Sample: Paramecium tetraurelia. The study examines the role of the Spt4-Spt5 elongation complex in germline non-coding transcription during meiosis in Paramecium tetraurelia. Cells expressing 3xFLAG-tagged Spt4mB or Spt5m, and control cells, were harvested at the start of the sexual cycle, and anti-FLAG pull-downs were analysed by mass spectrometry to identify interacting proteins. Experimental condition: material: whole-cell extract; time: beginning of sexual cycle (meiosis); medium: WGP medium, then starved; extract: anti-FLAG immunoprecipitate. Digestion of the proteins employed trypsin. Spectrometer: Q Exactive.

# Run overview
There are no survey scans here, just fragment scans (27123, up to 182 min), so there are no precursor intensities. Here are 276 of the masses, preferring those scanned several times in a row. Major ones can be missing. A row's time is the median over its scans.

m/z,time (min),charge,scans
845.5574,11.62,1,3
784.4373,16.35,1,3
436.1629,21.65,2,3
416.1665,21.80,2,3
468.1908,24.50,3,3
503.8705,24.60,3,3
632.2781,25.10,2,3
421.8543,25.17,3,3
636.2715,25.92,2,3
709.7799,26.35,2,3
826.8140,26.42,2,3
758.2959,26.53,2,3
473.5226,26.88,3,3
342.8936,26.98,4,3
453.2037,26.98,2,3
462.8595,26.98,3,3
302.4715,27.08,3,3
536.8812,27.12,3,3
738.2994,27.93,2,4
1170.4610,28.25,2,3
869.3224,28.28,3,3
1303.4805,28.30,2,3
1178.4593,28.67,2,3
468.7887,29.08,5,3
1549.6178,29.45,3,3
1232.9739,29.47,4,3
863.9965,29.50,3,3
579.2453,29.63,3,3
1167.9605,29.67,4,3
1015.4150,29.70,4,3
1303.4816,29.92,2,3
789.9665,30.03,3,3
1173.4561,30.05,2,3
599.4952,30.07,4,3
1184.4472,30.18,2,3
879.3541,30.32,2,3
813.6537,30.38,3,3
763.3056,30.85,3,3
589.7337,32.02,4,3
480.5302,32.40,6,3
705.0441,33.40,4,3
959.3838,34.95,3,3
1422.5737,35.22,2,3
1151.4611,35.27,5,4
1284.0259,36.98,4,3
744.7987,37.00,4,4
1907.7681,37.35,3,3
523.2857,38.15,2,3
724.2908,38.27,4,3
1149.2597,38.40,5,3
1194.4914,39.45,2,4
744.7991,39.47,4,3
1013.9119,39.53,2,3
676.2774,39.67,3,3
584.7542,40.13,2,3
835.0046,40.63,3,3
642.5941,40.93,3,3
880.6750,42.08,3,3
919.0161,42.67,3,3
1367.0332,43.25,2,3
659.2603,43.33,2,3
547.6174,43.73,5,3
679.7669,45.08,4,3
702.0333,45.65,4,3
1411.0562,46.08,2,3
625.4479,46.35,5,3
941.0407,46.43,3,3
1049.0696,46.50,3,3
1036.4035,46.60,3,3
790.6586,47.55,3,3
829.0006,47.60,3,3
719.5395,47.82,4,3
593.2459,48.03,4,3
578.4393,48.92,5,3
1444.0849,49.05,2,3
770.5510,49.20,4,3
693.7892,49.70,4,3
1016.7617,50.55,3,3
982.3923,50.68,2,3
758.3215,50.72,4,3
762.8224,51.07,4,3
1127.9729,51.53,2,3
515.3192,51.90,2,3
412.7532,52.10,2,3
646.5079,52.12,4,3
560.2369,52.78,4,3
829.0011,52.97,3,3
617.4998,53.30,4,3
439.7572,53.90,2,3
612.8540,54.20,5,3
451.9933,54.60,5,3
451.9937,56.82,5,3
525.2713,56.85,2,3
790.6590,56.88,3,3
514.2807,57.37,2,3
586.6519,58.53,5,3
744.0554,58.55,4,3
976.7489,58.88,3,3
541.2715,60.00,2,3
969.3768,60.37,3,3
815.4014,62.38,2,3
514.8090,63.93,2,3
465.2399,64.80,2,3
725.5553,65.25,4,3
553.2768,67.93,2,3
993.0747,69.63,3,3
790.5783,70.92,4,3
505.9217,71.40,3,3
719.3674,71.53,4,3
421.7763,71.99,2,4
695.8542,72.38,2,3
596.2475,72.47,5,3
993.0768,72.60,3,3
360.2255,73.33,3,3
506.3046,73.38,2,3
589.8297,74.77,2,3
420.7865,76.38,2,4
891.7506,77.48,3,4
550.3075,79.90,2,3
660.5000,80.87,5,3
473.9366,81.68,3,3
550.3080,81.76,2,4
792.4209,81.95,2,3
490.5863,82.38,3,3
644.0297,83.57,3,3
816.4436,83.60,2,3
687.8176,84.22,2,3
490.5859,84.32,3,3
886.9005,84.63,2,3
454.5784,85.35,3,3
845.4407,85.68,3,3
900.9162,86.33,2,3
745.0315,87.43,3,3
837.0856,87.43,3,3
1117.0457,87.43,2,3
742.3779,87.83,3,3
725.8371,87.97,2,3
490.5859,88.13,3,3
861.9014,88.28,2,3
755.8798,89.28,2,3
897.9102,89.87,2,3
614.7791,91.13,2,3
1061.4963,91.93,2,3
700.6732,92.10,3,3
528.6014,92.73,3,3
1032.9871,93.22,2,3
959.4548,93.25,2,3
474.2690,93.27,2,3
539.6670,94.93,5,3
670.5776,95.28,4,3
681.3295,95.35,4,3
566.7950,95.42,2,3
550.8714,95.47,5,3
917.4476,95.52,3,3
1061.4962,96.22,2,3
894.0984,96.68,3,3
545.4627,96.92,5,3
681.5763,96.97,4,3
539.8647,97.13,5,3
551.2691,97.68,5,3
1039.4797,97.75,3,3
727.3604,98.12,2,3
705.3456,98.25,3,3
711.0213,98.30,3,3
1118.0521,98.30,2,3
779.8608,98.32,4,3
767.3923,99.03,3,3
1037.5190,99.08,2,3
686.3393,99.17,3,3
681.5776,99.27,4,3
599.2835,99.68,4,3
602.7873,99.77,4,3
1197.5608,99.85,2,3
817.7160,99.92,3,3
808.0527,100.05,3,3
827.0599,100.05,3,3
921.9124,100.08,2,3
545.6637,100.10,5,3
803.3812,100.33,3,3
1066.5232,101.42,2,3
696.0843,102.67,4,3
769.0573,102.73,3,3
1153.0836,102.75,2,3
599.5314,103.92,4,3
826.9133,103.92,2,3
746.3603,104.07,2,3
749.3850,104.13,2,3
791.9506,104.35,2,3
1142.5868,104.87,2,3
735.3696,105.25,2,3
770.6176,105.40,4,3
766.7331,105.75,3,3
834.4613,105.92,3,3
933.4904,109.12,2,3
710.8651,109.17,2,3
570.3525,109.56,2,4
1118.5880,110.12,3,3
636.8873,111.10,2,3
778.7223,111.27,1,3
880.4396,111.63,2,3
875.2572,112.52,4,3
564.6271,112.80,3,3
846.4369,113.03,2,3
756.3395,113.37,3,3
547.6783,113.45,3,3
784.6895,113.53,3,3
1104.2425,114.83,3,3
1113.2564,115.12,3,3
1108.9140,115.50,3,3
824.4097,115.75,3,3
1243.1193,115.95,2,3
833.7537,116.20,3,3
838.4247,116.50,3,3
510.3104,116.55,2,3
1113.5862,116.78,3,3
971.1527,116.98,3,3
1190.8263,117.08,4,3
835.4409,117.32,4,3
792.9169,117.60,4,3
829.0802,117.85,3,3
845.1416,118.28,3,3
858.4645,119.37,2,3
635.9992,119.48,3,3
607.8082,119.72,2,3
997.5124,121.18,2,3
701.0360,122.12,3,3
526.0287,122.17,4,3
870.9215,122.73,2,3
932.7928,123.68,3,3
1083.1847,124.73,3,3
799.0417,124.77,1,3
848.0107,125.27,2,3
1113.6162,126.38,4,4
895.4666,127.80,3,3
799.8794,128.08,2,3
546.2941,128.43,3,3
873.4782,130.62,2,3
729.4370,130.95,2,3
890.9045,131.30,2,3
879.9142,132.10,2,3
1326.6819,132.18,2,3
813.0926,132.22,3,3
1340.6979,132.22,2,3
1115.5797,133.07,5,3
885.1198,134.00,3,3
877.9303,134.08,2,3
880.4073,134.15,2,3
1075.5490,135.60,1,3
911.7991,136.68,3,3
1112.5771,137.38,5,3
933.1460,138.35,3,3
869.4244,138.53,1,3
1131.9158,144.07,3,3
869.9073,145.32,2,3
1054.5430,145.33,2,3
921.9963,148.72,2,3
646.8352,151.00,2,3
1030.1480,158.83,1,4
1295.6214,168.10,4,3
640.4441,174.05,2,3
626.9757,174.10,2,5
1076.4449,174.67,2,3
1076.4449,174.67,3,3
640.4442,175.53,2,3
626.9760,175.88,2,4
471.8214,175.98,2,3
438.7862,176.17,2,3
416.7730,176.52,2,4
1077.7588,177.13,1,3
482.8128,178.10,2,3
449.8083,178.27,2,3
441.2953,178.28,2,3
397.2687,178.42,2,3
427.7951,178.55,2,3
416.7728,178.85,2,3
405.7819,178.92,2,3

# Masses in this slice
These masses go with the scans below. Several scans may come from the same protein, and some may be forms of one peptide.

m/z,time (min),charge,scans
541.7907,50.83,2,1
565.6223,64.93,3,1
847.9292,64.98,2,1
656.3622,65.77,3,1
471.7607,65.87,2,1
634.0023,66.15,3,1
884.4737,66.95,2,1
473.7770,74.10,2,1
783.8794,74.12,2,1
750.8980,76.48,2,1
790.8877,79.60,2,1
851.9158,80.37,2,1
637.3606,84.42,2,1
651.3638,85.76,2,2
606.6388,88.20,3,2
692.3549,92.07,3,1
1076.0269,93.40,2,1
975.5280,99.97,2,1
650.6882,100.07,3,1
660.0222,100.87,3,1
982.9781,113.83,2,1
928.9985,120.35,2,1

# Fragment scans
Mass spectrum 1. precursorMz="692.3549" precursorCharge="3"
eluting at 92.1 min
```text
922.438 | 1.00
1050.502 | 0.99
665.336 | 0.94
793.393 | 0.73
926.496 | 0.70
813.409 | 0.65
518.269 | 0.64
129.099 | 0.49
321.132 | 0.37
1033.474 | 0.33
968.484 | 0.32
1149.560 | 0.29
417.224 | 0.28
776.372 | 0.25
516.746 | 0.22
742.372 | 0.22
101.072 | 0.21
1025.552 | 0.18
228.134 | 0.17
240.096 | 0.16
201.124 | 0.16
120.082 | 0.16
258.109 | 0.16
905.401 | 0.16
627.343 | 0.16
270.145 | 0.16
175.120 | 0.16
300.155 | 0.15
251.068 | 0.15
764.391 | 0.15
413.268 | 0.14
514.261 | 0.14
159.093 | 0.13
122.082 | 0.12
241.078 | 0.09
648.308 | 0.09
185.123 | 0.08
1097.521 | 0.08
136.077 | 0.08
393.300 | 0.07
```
First choice: AKENAIDALVQEQFTNQR [99%]
From: a variant or close relative of 40S ribosomal protein S8 (GSPATT00000925001, A0CK95)
Fragment ions:
101.072 → imm Q
120.082 → imm F
175.120 → y1
228.134 → int VQ
240.096 → int QE-H2O
258.109 → int QE
300.155 → int AID
417.224 → y3
514.261 → b5
516.746 → y8-H2O++
518.269 → y4
627.343 → b6
648.308 → y5-NH3
665.336 → y5
742.372 → b7
776.372 → y6-NH3
793.393 → y6
813.409 → b8
905.401 → y7-NH3
922.438 → y7
926.496 → b9
1025.552 → b10
1033.474 → y8-NH3
1050.502 → y8
1149.560 → y9

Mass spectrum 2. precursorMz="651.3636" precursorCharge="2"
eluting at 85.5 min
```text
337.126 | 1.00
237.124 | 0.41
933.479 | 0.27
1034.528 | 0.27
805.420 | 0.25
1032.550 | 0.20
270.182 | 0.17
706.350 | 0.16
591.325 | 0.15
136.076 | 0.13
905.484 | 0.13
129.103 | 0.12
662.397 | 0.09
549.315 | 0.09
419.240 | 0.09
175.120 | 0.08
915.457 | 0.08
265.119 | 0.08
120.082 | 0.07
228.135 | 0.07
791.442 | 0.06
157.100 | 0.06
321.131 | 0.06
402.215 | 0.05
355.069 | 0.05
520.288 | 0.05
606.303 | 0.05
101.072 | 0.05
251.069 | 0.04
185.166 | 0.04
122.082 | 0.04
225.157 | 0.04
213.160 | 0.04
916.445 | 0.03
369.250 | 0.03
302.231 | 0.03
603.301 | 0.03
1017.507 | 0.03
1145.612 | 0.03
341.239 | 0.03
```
First choice: GVIVQVDATPFR [99%]
From: a variant or close relative of 40S ribosomal protein S8 (GSPATT00000925001, A0CK95)
Fragment ions:
101.072 → imm Q
120.082 → imm F
129.103 → a2
157.100 → b2
175.120 → y1
270.182 → b3
369.250 → b4
402.215 → y3-NH3
419.240 → y3
520.288 → y4
591.325 → y5
706.350 → y6
805.420 → y7
916.445 → y8-NH3
933.479 → y8
1032.550 → y9
Probably co-isolated: TYENEINFLR (2+, m/z 649.82): b2 265.119, y4 549.315, y5 662.397, y6 791.442, y7 905.484, y8 1034.528

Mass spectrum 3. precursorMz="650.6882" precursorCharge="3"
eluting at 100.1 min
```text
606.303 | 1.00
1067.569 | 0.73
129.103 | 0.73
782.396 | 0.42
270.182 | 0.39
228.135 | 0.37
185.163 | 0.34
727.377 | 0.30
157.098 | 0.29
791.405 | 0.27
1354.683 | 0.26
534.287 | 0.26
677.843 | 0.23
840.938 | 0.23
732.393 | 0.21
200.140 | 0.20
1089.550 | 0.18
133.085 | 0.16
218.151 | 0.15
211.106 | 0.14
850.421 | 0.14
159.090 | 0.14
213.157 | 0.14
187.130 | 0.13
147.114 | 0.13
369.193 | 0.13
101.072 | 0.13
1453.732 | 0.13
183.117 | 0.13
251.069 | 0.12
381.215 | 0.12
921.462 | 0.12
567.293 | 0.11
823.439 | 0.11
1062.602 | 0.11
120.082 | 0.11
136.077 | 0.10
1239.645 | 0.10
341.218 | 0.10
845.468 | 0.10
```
First choice: GVIVQVDATPFKQWYAK [99%]
From: 40S ribosomal protein S8 (GSPATT00000925001, A0CK95)
Fragment ions:
101.072 → imm Q
120.082 → imm F
129.103 → a2
136.077 → imm Y
147.114 → y1
157.098 → b2
159.090 → imm W
200.140 → y2-H2O
218.151 → y2
228.135 → int VQ
270.182 → b3
341.218 → int IVQ
381.215 → y3
534.287 → y8++
567.293 → y4
606.303 → int KQWY
677.843 → y11++
727.377 → y12++
782.396 → y13-H2O++
791.405 → y13++
823.439 → y6
840.938 → y14++
850.421 → int PFKQWY
1067.569 → y8
1239.645 → y10
1354.683 → y11
1453.732 → y12

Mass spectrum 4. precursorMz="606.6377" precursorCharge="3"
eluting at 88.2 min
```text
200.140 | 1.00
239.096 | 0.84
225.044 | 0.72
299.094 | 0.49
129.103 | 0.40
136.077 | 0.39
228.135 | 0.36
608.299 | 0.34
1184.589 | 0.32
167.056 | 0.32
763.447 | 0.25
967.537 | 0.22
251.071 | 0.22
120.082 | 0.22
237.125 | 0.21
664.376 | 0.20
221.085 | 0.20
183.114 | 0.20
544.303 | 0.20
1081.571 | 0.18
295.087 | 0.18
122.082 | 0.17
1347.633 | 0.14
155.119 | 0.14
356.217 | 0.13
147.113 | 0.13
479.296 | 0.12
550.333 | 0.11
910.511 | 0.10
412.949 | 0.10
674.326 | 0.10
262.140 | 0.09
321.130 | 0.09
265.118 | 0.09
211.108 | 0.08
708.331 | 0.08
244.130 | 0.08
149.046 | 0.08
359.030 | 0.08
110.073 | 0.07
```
First choice: NLAATYCNGFVNAGFKK [99%]
From: Uncharacterized protein (GSPATT00031542001, A0BRZ4)
Fragment ions:
120.082 → imm F
129.103 → y1-H2O
136.077 → imm Y
147.113 → y1
200.140 → a2
211.108 → b2-NH3
228.135 → b2
237.125 → int TY-CO
244.130 → int AAT
265.118 → int TY
479.296 → y4
550.333 → y5
664.376 → y6
674.326 → y12++
763.447 → y7
910.511 → y8
967.537 → y9
1081.571 → y10
1184.589 → y11
1347.633 → y12

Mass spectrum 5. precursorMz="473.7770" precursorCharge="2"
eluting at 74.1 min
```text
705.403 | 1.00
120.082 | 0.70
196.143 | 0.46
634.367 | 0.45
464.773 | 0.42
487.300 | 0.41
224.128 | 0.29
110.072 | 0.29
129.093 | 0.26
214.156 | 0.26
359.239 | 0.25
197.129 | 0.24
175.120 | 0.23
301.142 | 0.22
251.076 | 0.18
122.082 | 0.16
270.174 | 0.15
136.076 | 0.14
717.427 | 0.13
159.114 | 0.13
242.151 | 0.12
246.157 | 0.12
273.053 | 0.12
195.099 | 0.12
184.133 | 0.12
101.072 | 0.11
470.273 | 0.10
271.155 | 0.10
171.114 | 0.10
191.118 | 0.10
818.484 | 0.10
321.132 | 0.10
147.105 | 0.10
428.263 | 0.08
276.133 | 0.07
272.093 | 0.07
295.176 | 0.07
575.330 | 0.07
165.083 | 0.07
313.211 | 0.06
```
First choice: QLAFQLAR [99%]
From: Uncharacterized protein (GSPATT00031542001, A0BRZ4)
Fragment ions:
101.072 → a1
120.082 → imm F
175.120 → y1
214.156 → a2
242.151 → b2
246.157 → y2
276.133 → int FQ
295.176 → b3-H2O
359.239 → y3
464.773 → p-H2O++
470.273 → y4-NH3
487.300 → y4
634.367 → y5
705.403 → y6
818.484 → y7

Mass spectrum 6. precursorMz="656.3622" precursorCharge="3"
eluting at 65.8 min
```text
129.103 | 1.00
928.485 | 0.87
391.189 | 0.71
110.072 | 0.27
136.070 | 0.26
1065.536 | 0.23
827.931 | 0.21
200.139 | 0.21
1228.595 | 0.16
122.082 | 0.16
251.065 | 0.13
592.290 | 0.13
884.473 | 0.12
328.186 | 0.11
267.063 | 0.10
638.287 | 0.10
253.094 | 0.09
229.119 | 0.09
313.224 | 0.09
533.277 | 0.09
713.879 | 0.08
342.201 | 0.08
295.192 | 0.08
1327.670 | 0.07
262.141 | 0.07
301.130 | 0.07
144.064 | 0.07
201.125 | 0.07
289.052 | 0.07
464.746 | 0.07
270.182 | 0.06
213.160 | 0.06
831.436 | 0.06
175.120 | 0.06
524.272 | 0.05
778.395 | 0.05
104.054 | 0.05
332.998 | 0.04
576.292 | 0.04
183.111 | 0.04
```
First choice: AKIVEVVYHPSNNELVR [99%]
From: 40S ribosomal protein S8 (GSPATT00000925001, A0CK95)
Fragment ions:
110.072 → imm H
175.120 → y1
183.111 → b2-NH3
200.139 → b2
201.125 → int VE-CO
213.160 → int IV
229.119 → int VE
301.130 → int YH
313.224 → b3
328.186 → int VEV
342.201 → int IVE
464.746 → y8++
524.272 → y9-H2O++
533.277 → y9++
713.879 → y12++
778.395 → y13++
827.931 → y14++
831.436 → y7
884.473 → y15++
928.485 → y8
1065.536 → y9
1228.595 → y10
1327.670 → y11

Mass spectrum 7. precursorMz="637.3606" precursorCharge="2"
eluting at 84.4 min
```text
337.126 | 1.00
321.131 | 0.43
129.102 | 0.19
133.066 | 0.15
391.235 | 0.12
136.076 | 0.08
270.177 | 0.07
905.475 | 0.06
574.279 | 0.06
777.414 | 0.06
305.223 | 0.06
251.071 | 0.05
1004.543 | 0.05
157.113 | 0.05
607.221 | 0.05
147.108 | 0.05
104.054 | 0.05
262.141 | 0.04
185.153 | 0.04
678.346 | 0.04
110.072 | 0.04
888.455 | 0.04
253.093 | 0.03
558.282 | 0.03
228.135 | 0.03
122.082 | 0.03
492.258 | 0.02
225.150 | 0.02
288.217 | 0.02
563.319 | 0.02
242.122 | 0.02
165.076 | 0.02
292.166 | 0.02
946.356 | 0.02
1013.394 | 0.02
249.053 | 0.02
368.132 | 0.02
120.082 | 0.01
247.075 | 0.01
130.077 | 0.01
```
Against scan 3, this peptide measures about 676.34 Da lighter. Shifted by that mass: that scan's y8 to 391.235 (y3 here), y10 to 563.319 (y5 here), y11 to 678.346 (y6 here), y12 to 777.414 (y7 here).
First choice: GVIVQVDATPFK [99%]
From: 40S ribosomal protein S8 (GSPATT00000925001, A0CK95)
Fragment ions:
120.082 → imm F
129.102 → a2
391.235 → y3
563.319 → y5
678.346 → y6
777.414 → y7
888.455 → y8-NH3
905.475 → y8
1004.543 → y9

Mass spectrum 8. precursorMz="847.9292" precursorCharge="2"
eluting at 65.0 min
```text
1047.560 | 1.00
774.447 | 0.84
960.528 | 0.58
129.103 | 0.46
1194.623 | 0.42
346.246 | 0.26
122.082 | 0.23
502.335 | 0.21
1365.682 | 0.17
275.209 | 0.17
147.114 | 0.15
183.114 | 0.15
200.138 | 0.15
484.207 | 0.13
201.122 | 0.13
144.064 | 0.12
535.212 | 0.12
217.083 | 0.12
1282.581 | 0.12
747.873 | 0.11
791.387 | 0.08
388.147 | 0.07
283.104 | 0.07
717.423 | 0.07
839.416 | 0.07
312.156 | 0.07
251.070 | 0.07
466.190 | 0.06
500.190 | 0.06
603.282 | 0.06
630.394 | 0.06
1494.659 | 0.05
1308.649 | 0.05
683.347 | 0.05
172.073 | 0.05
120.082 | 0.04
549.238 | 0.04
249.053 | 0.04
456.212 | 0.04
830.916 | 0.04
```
First choice: LSEGNFSWGSQGVAKK [99%]
From: 40S ribosomal protein S8 (GSPATT00000925001, A0CK95)
Fragment ions:
120.082 → imm F
129.103 → y1-H2O
147.114 → y1
172.073 → int GN
183.114 → b2-H2O
200.138 → int AK
201.122 → b2
217.083 → int SE
275.209 → y2
312.156 → b3-H2O
346.246 → y3
388.147 → int SEGN
484.207 → b5-NH3
502.335 → y5
630.394 → y6
683.347 → y13++
717.423 → y7
747.873 → y14++
774.447 → y8
791.387 → y15++
839.416 → p-NH3++
960.528 → y9
1047.560 → y10
1194.623 → y11
1365.682 → y13

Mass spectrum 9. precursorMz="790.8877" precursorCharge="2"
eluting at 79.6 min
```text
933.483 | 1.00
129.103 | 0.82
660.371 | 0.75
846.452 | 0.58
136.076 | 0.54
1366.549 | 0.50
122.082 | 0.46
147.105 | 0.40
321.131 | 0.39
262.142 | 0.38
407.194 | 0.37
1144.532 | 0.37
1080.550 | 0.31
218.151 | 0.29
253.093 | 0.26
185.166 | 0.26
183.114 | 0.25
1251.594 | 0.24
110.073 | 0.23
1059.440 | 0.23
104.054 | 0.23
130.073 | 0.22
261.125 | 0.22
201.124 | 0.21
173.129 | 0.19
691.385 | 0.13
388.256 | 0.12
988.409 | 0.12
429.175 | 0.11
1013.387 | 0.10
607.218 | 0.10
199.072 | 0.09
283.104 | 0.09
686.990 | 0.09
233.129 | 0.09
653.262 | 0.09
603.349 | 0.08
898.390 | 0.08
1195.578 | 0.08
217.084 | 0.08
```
First choice: LSEGNFSWGSQGIAK [99%]
From: a variant or close relative of 40S ribosomal protein S8 (GSPATT00000925001, A0CK95)
Fragment ions:
129.103 → y1-H2O
173.129 → a2
183.114 → b2-H2O
201.124 → b2
218.151 → y2
388.256 → y4
603.349 → y6
660.371 → y7
846.452 → y8
933.483 → y9
1080.550 → y10

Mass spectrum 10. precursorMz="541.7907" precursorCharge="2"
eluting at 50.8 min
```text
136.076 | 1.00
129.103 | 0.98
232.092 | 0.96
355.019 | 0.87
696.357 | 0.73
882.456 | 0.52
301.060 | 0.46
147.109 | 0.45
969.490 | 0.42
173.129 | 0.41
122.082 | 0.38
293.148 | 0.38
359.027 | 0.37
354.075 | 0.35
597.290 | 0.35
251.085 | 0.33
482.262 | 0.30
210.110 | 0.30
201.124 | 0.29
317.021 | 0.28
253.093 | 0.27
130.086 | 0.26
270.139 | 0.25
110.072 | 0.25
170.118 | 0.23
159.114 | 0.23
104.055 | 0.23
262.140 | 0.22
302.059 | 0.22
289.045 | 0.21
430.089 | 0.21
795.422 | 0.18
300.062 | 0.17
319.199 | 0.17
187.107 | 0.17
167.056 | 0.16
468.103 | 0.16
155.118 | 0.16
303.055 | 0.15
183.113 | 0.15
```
First choice: LSSVVDYTAK [99%]
From: 40S ribosomal protein S7 (GSPATT00015772001, A0DCZ6)
Fragment ions:
129.103 → y1-H2O
130.086 → y1-NH3
136.076 → imm Y
173.129 → a2
183.113 → b2-H2O
201.124 → b2
319.199 → y3
482.262 → y4
597.290 → y5
696.357 → y6
795.422 → y7
882.456 → y8
969.490 → y9

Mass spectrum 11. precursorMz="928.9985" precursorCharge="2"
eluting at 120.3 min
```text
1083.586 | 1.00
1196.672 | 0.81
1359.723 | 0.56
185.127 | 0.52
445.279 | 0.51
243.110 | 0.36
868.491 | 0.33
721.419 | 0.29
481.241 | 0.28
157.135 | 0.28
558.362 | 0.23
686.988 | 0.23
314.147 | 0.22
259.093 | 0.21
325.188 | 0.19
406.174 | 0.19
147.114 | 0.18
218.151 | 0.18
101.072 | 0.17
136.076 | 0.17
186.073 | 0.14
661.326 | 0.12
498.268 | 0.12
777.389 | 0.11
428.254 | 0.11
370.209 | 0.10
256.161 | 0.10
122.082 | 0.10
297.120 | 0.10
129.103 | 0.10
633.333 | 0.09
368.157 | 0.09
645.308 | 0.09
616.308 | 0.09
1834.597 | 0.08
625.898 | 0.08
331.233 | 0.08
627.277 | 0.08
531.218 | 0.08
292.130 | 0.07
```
First choice: IAANQYLSQFYINLAK [99%]
From: Uncharacterized protein (GSPATT00031542001, A0BRZ4)
Fragment ions:
101.072 → imm Q
129.103 → y1-H2O
136.076 → imm Y
147.114 → y1
157.135 → a2
185.127 → b2
218.151 → y2
243.110 → int NQ
256.161 → b3
292.130 → int QY
314.147 → int ANQ
331.233 → y3
370.209 → b4
406.174 → int NQY
428.254 → y4-NH3
445.279 → y4
481.241 → b5-NH3
498.268 → b5
558.362 → y5
633.333 → a6
661.326 → b6
721.419 → y6
868.491 → y7
1083.586 → y9
1196.672 → y10
1359.723 → y11

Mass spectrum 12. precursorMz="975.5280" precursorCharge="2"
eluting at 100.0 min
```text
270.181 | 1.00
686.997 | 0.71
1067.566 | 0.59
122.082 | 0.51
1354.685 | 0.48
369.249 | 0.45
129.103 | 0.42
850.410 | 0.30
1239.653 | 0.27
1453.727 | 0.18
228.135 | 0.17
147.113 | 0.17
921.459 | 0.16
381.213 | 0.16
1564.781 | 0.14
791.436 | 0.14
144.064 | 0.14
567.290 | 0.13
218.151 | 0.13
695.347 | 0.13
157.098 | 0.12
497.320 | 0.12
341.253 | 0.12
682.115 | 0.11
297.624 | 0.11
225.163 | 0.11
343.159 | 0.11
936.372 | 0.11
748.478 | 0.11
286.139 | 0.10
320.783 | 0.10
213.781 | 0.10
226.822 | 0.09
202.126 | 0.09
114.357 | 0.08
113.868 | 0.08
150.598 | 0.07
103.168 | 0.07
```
Same neutral mass as scan 3, at another charge and at about the same time. The peaks in common include scan 3's y1, y2, y3, y4, y8, y10, y11 and y12.
First choice: GVIVQVDATPFKQWYAK [99%]
From: 40S ribosomal protein S8 (GSPATT00000925001, A0CK95)
Fragment ions:
129.103 → a2
147.113 → y1
157.098 → b2
218.151 → y2
228.135 → int VQ
270.181 → b3
286.139 → int VDA
341.253 → a4
343.159 → int QVD
369.249 → b4
381.213 → y3
567.290 → y4
695.347 → y5
1067.566 → y8
1239.653 → y10
1354.685 → y11
1453.727 → y12
1564.781 → y13-NH3

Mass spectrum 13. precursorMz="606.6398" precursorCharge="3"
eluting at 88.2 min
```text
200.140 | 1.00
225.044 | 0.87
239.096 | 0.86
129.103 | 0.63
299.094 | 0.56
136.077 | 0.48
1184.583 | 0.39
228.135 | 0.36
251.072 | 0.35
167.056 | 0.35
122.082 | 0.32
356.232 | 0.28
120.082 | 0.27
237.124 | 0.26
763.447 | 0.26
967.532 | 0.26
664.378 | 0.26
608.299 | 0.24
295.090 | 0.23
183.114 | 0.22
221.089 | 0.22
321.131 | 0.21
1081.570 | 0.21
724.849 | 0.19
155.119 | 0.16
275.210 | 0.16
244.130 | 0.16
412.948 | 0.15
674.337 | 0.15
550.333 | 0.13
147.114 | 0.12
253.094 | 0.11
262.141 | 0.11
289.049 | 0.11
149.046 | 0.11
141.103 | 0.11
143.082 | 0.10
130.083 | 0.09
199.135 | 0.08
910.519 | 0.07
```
The same precursor as scan 4 and at about the same time. Shared peaks include that scan's y5, y6, y7, y8, y9, y10, y11 and y12++.
First choice: NLAATYCNGFVNAGFKK [99%]
From: Uncharacterized protein (GSPATT00031542001, A0BRZ4)
Fragment ions:
120.082 → imm F
129.103 → y1-H2O
136.077 → imm Y
147.114 → y1
200.140 → a2
228.135 → b2
244.130 → int AAT
275.210 → y2
550.333 → y5
664.378 → y6
674.337 → y12++
724.849 → y13++
763.447 → y7
910.519 → y8
967.532 → y9
1081.570 → y10
1184.583 → y11

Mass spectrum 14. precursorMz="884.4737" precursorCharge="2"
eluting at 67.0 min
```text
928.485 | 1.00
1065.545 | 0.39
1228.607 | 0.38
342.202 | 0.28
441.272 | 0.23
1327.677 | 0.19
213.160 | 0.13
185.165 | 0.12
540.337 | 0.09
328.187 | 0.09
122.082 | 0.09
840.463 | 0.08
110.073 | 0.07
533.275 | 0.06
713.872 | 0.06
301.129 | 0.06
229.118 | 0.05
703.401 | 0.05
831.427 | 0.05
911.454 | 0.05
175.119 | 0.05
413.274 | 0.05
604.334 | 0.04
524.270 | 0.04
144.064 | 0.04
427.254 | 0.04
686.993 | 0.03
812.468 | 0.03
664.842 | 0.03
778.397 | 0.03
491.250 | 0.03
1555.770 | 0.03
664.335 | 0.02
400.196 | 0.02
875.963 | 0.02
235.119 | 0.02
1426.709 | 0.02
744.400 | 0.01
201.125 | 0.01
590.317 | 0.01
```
Relative to scan 6, this peptide measures about 199.13 Da lighter. Recurring here: that scan's y7, y8, y9, y9++, y10, y11, y12++ and y13++.
First choice: IVEVVYHPSNNELVR [99%]
From: 40S ribosomal protein S8 (GSPATT00000925001, A0CK95)
Fragment ions:
110.073 → imm H
175.119 → y1
185.165 → a2
201.125 → int VE-CO
213.160 → b2
229.118 → int VE
235.119 → int HP
301.129 → int YH
328.187 → int VEV
342.202 → b3
400.196 → int VYH
413.274 → a4
427.254 → int VEVV
441.272 → b4
491.250 → int EVVY
524.270 → y9-H2O++
533.275 → y9++
540.337 → b5
664.335 → y11++
703.401 → b6
713.872 → y12++
744.400 → y6
778.397 → y13++
812.468 → a7
831.427 → y7
840.463 → b7
875.963 → p-NH3++
911.454 → y8-NH3
928.485 → y8
1065.545 → y9
1228.607 → y10
1327.677 → y11
1555.770 → y13

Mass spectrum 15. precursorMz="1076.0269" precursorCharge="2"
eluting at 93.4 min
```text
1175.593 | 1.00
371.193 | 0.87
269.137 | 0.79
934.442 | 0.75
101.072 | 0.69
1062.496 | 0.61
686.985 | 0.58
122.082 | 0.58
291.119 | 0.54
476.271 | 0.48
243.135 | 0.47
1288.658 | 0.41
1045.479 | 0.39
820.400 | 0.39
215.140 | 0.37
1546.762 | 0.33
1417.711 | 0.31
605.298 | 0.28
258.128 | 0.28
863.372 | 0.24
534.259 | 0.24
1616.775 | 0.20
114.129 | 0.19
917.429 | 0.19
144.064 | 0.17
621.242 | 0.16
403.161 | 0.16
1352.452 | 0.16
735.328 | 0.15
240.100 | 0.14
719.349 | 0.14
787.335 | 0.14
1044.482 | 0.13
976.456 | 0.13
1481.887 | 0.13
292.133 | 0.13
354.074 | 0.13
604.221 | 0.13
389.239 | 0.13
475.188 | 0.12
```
First choice: LEQYAEEIIQNNTESLEK [99%]
From: Uncharacterized protein (GSPATT00031542001, A0BRZ4)
Fragment ions:
101.072 → imm Q
215.140 → a2
243.135 → b2
371.193 → b3
389.239 → y3
476.271 → y4
534.259 → b4
605.298 → b5
820.400 → y7
863.372 → b7
917.429 → y8-NH3
934.442 → y8
976.456 → b8
1044.482 → y9-H2O
1045.479 → y9-NH3
1062.496 → y9
1175.593 → y10
1288.658 → y11
1417.711 → y12
1546.762 → b13

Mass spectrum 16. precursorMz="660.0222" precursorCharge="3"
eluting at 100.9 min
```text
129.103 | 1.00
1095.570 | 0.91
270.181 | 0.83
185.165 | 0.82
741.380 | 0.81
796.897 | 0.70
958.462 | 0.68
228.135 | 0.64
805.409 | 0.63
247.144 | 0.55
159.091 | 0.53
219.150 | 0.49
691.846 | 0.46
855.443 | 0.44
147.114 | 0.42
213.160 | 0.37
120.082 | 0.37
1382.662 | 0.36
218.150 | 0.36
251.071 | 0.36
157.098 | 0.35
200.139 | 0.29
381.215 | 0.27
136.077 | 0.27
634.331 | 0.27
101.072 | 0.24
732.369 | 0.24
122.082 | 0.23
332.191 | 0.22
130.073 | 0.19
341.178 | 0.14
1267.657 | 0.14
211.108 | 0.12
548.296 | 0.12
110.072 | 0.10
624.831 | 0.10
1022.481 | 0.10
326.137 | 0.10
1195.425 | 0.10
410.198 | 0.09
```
Against scan 2, the neutral mass is about 676.33 Da heavier. Shared peaks include that scan's b2 and b3. Moved by the same mass: that scan's y3 to 1095.570 (y8 here), y5 to 1267.657 (y10 here), y6 to 1382.662 (y11 here).
First choice: GVIVQVDATPFRQWYAK [99%]
From: a variant or close relative of 40S ribosomal protein S8 (GSPATT00000925001, A0CK95)
Fragment ions:
101.072 → imm Q
120.082 → imm F
129.103 → a2
136.077 → imm Y
147.114 → y1
157.098 → b2
159.091 → imm W
185.165 → int VI-CO
200.139 → y2-H2O
213.160 → int VI
218.150 → y2
228.135 → int VQ
270.181 → b3
381.215 → y3
548.296 → y8++
634.331 → y10++
691.846 → y11++
732.369 → y12-H2O++
741.380 → y12++
796.897 → y13-NH3++
805.409 → y13++
1095.570 → y8
1267.657 → y10
1382.662 → y11

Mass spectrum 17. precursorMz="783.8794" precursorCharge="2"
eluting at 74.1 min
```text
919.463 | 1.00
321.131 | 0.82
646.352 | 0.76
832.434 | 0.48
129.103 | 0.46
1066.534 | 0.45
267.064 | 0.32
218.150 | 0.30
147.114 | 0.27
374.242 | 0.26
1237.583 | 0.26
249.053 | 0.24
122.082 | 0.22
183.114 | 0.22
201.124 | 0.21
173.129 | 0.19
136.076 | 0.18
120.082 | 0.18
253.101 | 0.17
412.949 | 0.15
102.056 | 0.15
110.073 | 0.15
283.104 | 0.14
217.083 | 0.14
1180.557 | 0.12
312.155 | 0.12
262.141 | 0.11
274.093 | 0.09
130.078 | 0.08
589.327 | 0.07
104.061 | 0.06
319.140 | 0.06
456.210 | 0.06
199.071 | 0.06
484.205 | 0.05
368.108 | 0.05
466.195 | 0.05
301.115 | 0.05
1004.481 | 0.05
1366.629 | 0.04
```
Relative to scan 8, this peptide measures about 128.10 Da lighter. Shared peaks include scan 8's b2 and y1. Shifted by that mass: scan 8's y3 to 218.150 (y2 here), y5 to 374.242 (y4 here), y7 to 589.327 (y6 here), y8 to 646.352 (y7 here), y9 to 832.434 (y8 here).
First choice: LSEGNFSWGSQGVAK [99%]
From: 40S ribosomal protein S8 (GSPATT00000925001, A0CK95)
Fragment ions:
102.056 → imm E
120.082 → imm F
129.103 → y1-H2O
147.114 → y1
173.129 → a2
183.114 → b2-H2O
199.071 → int SE-H2O
201.124 → b2
217.083 → int SE
218.150 → y2
283.104 → int EGN-H2O
301.115 → int EGN
312.155 → b3-H2O
319.140 → int GNF
374.242 → y4
484.205 → b5-NH3
589.327 → y6
646.352 → y7
832.434 → y8
919.463 → y9
1066.534 → y10
1180.557 → y11
1237.583 → y12
1366.629 → y13

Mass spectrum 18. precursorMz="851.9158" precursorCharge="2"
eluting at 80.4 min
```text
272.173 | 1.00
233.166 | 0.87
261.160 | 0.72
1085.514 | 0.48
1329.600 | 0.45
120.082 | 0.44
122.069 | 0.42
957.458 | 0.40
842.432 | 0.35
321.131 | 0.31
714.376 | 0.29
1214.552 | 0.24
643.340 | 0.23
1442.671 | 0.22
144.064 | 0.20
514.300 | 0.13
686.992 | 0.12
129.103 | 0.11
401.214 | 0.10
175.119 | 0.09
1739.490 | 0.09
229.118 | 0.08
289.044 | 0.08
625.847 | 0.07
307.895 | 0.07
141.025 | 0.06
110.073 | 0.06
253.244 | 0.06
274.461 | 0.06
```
First choice: IFLDEQDQAELEPR [99%]
From: 40S ribosomal protein S7 (GSPATT00015772001, A0DCZ6)
Fragment ions:
120.082 → imm F
175.119 → y1
229.118 → int LD
233.166 → a2
261.160 → b2
272.173 → y2
401.214 → y3
514.300 → y4
643.340 → y5
714.376 → y6
842.432 → y7
957.458 → y8
1085.514 → y9
1214.552 → y10
1329.600 → y11
1442.671 → y12

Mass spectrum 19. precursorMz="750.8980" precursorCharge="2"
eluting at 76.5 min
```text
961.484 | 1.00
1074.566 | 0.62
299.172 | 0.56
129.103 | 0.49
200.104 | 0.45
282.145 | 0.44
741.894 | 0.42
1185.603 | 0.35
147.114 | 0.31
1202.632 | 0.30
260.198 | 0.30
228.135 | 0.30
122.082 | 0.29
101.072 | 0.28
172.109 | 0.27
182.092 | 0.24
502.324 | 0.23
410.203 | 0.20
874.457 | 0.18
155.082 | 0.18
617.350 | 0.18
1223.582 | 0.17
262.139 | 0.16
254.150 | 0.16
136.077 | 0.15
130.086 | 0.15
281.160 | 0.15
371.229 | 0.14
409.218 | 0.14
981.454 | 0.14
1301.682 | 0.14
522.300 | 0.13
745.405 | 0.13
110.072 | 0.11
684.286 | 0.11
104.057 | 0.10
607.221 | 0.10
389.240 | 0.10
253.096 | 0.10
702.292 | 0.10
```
First choice: QAVQLSEQDLELK [99%]
From: Uncharacterized protein (GSPATT00031542001, A0BRZ4)
Fragment ions:
101.072 → a1
129.103 → y1-H2O
130.086 → y1-NH3
147.114 → y1
172.109 → a2
182.092 → b2-H2O
200.104 → b2
228.135 → int VQ
260.198 → y2
281.160 → b3-H2O
282.145 → b3-NH3
299.172 → b3
371.229 → y3-H2O
389.240 → y3
409.218 → b4-H2O
410.203 → b4-NH3
502.324 → y4
522.300 → b5-H2O
617.350 → y5
741.894 → p-H2O++
745.405 → y6
874.457 → y7
961.484 → y8
981.454 → b9-H2O
1074.566 → y9
1185.603 → y10-NH3
1202.632 → y10
1223.582 → b11-H2O
1301.682 → y11

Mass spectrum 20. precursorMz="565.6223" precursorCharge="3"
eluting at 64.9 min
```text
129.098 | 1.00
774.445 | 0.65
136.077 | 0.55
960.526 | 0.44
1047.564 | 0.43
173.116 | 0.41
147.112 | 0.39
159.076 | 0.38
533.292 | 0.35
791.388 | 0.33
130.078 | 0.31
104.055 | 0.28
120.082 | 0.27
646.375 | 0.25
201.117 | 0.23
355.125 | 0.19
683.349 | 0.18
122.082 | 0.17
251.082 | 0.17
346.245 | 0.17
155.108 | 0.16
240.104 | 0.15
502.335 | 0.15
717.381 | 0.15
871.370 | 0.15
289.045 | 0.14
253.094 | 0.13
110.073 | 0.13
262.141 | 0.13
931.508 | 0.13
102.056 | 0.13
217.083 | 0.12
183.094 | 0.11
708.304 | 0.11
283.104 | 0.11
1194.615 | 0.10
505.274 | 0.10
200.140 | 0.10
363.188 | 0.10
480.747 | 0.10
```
The same neutral mass as scan 8, at another charge and at about the same time. The peaks in common include that scan's y3, y5, y8, y9, y10, y11, y13++ and y15++.
First choice: LSEGNFSWGSQGVAKK [99%]
From: 40S ribosomal protein S8 (GSPATT00000925001, A0CK95)
Fragment ions:
102.056 → imm E
120.082 → imm F
147.112 → y1
346.245 → y3
502.335 → y5
683.349 → y13++
774.445 → y8
791.388 → y15++
960.526 → y9
1047.564 → y10
1194.615 → y11

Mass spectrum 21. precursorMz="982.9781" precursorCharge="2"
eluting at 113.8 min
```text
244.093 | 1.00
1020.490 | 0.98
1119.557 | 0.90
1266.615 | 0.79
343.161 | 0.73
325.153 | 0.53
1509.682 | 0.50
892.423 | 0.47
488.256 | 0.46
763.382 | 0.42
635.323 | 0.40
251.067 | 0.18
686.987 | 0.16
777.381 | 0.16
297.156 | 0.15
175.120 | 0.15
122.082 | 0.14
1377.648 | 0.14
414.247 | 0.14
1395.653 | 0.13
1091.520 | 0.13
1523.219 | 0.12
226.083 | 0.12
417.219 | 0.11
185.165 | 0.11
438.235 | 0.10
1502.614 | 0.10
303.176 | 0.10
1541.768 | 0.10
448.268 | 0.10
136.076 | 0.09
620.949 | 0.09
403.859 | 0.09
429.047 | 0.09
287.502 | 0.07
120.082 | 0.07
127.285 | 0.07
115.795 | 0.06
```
First choice: ENVIDQFVQEQFANQR [99%]
From: 40S ribosomal protein S8 (GSPATT00000925001, A0CK95)
Fragment ions:
120.082 → imm F
175.120 → y1
226.083 → b2-H2O
244.093 → b2
303.176 → y2
325.153 → b3-H2O
343.161 → b3
417.219 → y3
438.235 → b4-H2O
488.256 → y4
635.323 → y5
763.382 → y6
892.423 → y7
1020.490 → y8
1119.557 → y9
1266.615 → y10
1377.648 → y11-NH3
1509.682 → y12

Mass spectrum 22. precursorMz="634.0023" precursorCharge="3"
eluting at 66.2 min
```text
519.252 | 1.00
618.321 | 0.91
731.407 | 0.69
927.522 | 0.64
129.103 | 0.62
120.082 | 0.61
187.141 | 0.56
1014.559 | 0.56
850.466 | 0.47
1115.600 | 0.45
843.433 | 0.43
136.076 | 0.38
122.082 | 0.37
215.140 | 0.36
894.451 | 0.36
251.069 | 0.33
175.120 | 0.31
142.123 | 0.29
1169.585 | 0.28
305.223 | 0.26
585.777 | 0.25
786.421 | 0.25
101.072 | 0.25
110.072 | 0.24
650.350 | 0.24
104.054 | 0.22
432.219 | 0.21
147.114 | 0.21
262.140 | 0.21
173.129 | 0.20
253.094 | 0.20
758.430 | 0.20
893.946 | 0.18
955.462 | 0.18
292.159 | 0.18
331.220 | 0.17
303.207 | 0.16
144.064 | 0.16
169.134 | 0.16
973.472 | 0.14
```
First choice: ITGFQTHTSPVIVSAGER [99%]
From: Uncharacterized protein (GSPATT00031542001, A0BRZ4)
Fragment ions:
101.072 → imm Q
110.072 → imm H
120.082 → imm F
175.120 → y1
187.141 → a2
215.140 → b2
432.219 → y4
519.252 → y5
618.321 → y6
731.407 → y7
843.433 → y16++
893.946 → y17++
894.451 → y17++ isotope
927.522 → y9
955.462 → b9-H2O
973.472 → b9
1014.559 → y10
1115.600 → y11
1169.585 → b11

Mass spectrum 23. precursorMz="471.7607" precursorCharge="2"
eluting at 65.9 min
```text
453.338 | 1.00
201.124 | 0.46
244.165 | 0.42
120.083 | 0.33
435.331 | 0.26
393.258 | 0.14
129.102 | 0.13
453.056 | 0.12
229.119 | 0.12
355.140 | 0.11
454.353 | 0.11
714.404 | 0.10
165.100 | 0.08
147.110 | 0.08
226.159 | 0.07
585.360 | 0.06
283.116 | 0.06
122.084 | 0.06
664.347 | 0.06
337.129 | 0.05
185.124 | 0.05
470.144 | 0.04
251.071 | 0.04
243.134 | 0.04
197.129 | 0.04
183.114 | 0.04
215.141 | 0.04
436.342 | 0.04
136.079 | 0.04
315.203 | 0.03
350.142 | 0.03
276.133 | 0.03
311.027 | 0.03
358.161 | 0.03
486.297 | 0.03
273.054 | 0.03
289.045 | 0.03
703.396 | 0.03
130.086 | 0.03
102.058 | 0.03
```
First choice: DLEVLEPK [99%]
From: Uncharacterized protein (GSPATT00031542001, A0BRZ4)
Fragment ions:
129.102 → y1-H2O
130.086 → y1-NH3
147.110 → y1
201.124 → a2
229.119 → b2
244.165 → y2
358.161 → b3
486.297 → y4
585.360 → y5
714.404 → y6

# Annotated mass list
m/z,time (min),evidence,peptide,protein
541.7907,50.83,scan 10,LSSVVDYTAK,40S ribosomal protein S7 (A0DCZ6)
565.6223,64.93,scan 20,LSEGNFSWGSQGVAKK,40S ribosomal protein S8 (A0CK95)
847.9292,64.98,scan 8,LSEGNFSWGSQGVAKK,40S ribosomal protein S8 (A0CK95)
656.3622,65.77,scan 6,AKIVEVVYHPSNNELVR,40S ribosomal protein S8 (A0CK95)
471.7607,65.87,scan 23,DLEVLEPK,Uncharacterized protein (A0BRZ4)
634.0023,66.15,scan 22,ITGFQTHTSPVIVSAGER,Uncharacterized protein (A0BRZ4)
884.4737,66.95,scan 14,IVEVVYHPSNNELVR,40S ribosomal protein S8 (A0CK95)
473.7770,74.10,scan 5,QLAFQLAR,Uncharacterized protein (A0BRZ4)
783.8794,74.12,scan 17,LSEGNFSWGSQGVAK,40S ribosomal protein S8 (A0CK95)
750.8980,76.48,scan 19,QAVQLSEQDLELK,Uncharacterized protein (A0BRZ4)
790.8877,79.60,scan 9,LSEGNFSWGSQGIAK,a variant or close relative of 40S ribosomal protein S8 (A0CK95)
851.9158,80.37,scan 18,IFLDEQDQAELEPR,40S ribosomal protein S7 (A0DCZ6)
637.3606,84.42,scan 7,GVIVQVDATPFK,40S ribosomal protein S8 (A0CK95)
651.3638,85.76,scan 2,GVIVQVDATPFR,a variant or close relative of 40S ribosomal protein S8 (A0CK95)
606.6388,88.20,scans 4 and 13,NLAATYCNGFVNAGFKK,Uncharacterized protein (A0BRZ4)
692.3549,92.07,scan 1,AKENAIDALVQEQFTNQR,a variant or close relative of 40S ribosomal protein S8 (A0CK95)
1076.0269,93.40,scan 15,LEQYAEEIIQNNTESLEK,Uncharacterized protein (A0BRZ4)
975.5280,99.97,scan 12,GVIVQVDATPFKQWYAK,40S ribosomal protein S8 (A0CK95)
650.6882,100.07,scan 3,GVIVQVDATPFKQWYAK,40S ribosomal protein S8 (A0CK95)
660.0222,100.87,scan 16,GVIVQVDATPFRQWYAK,a variant or close relative of 40S ribosomal protein S8 (A0CK95)
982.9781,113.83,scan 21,ENVIDQFVQEQFANQR,40S ribosomal protein S8 (A0CK95)
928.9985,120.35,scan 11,IAANQYLSQFYINLAK,Uncharacterized protein (A0BRZ4)

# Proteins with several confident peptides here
- Scans 1, 2, 3, 6, 7, 8, 9, 12, 14, 16, 17, 20 and 21: 11 peptides of 40S ribosomal protein S8 (GSPATT00000925001, A0CK95) or of its close relatives.
- Scans 4, 5, 11, 13, 15, 19, 22 and 23: 7 peptides of Uncharacterized protein (GSPATT00031542001, A0BRZ4). These scans cover residues 19-31, 34-51, 267-274, 292-315, 340-356 and 816-833 of its 877 residues.
- Scans 10 and 18: 2 peptides of 40S ribosomal protein S7 (GSPATT00015772001, A0DCZ6). These scans cover residues 69-78 and 178-191 of its 231 residues.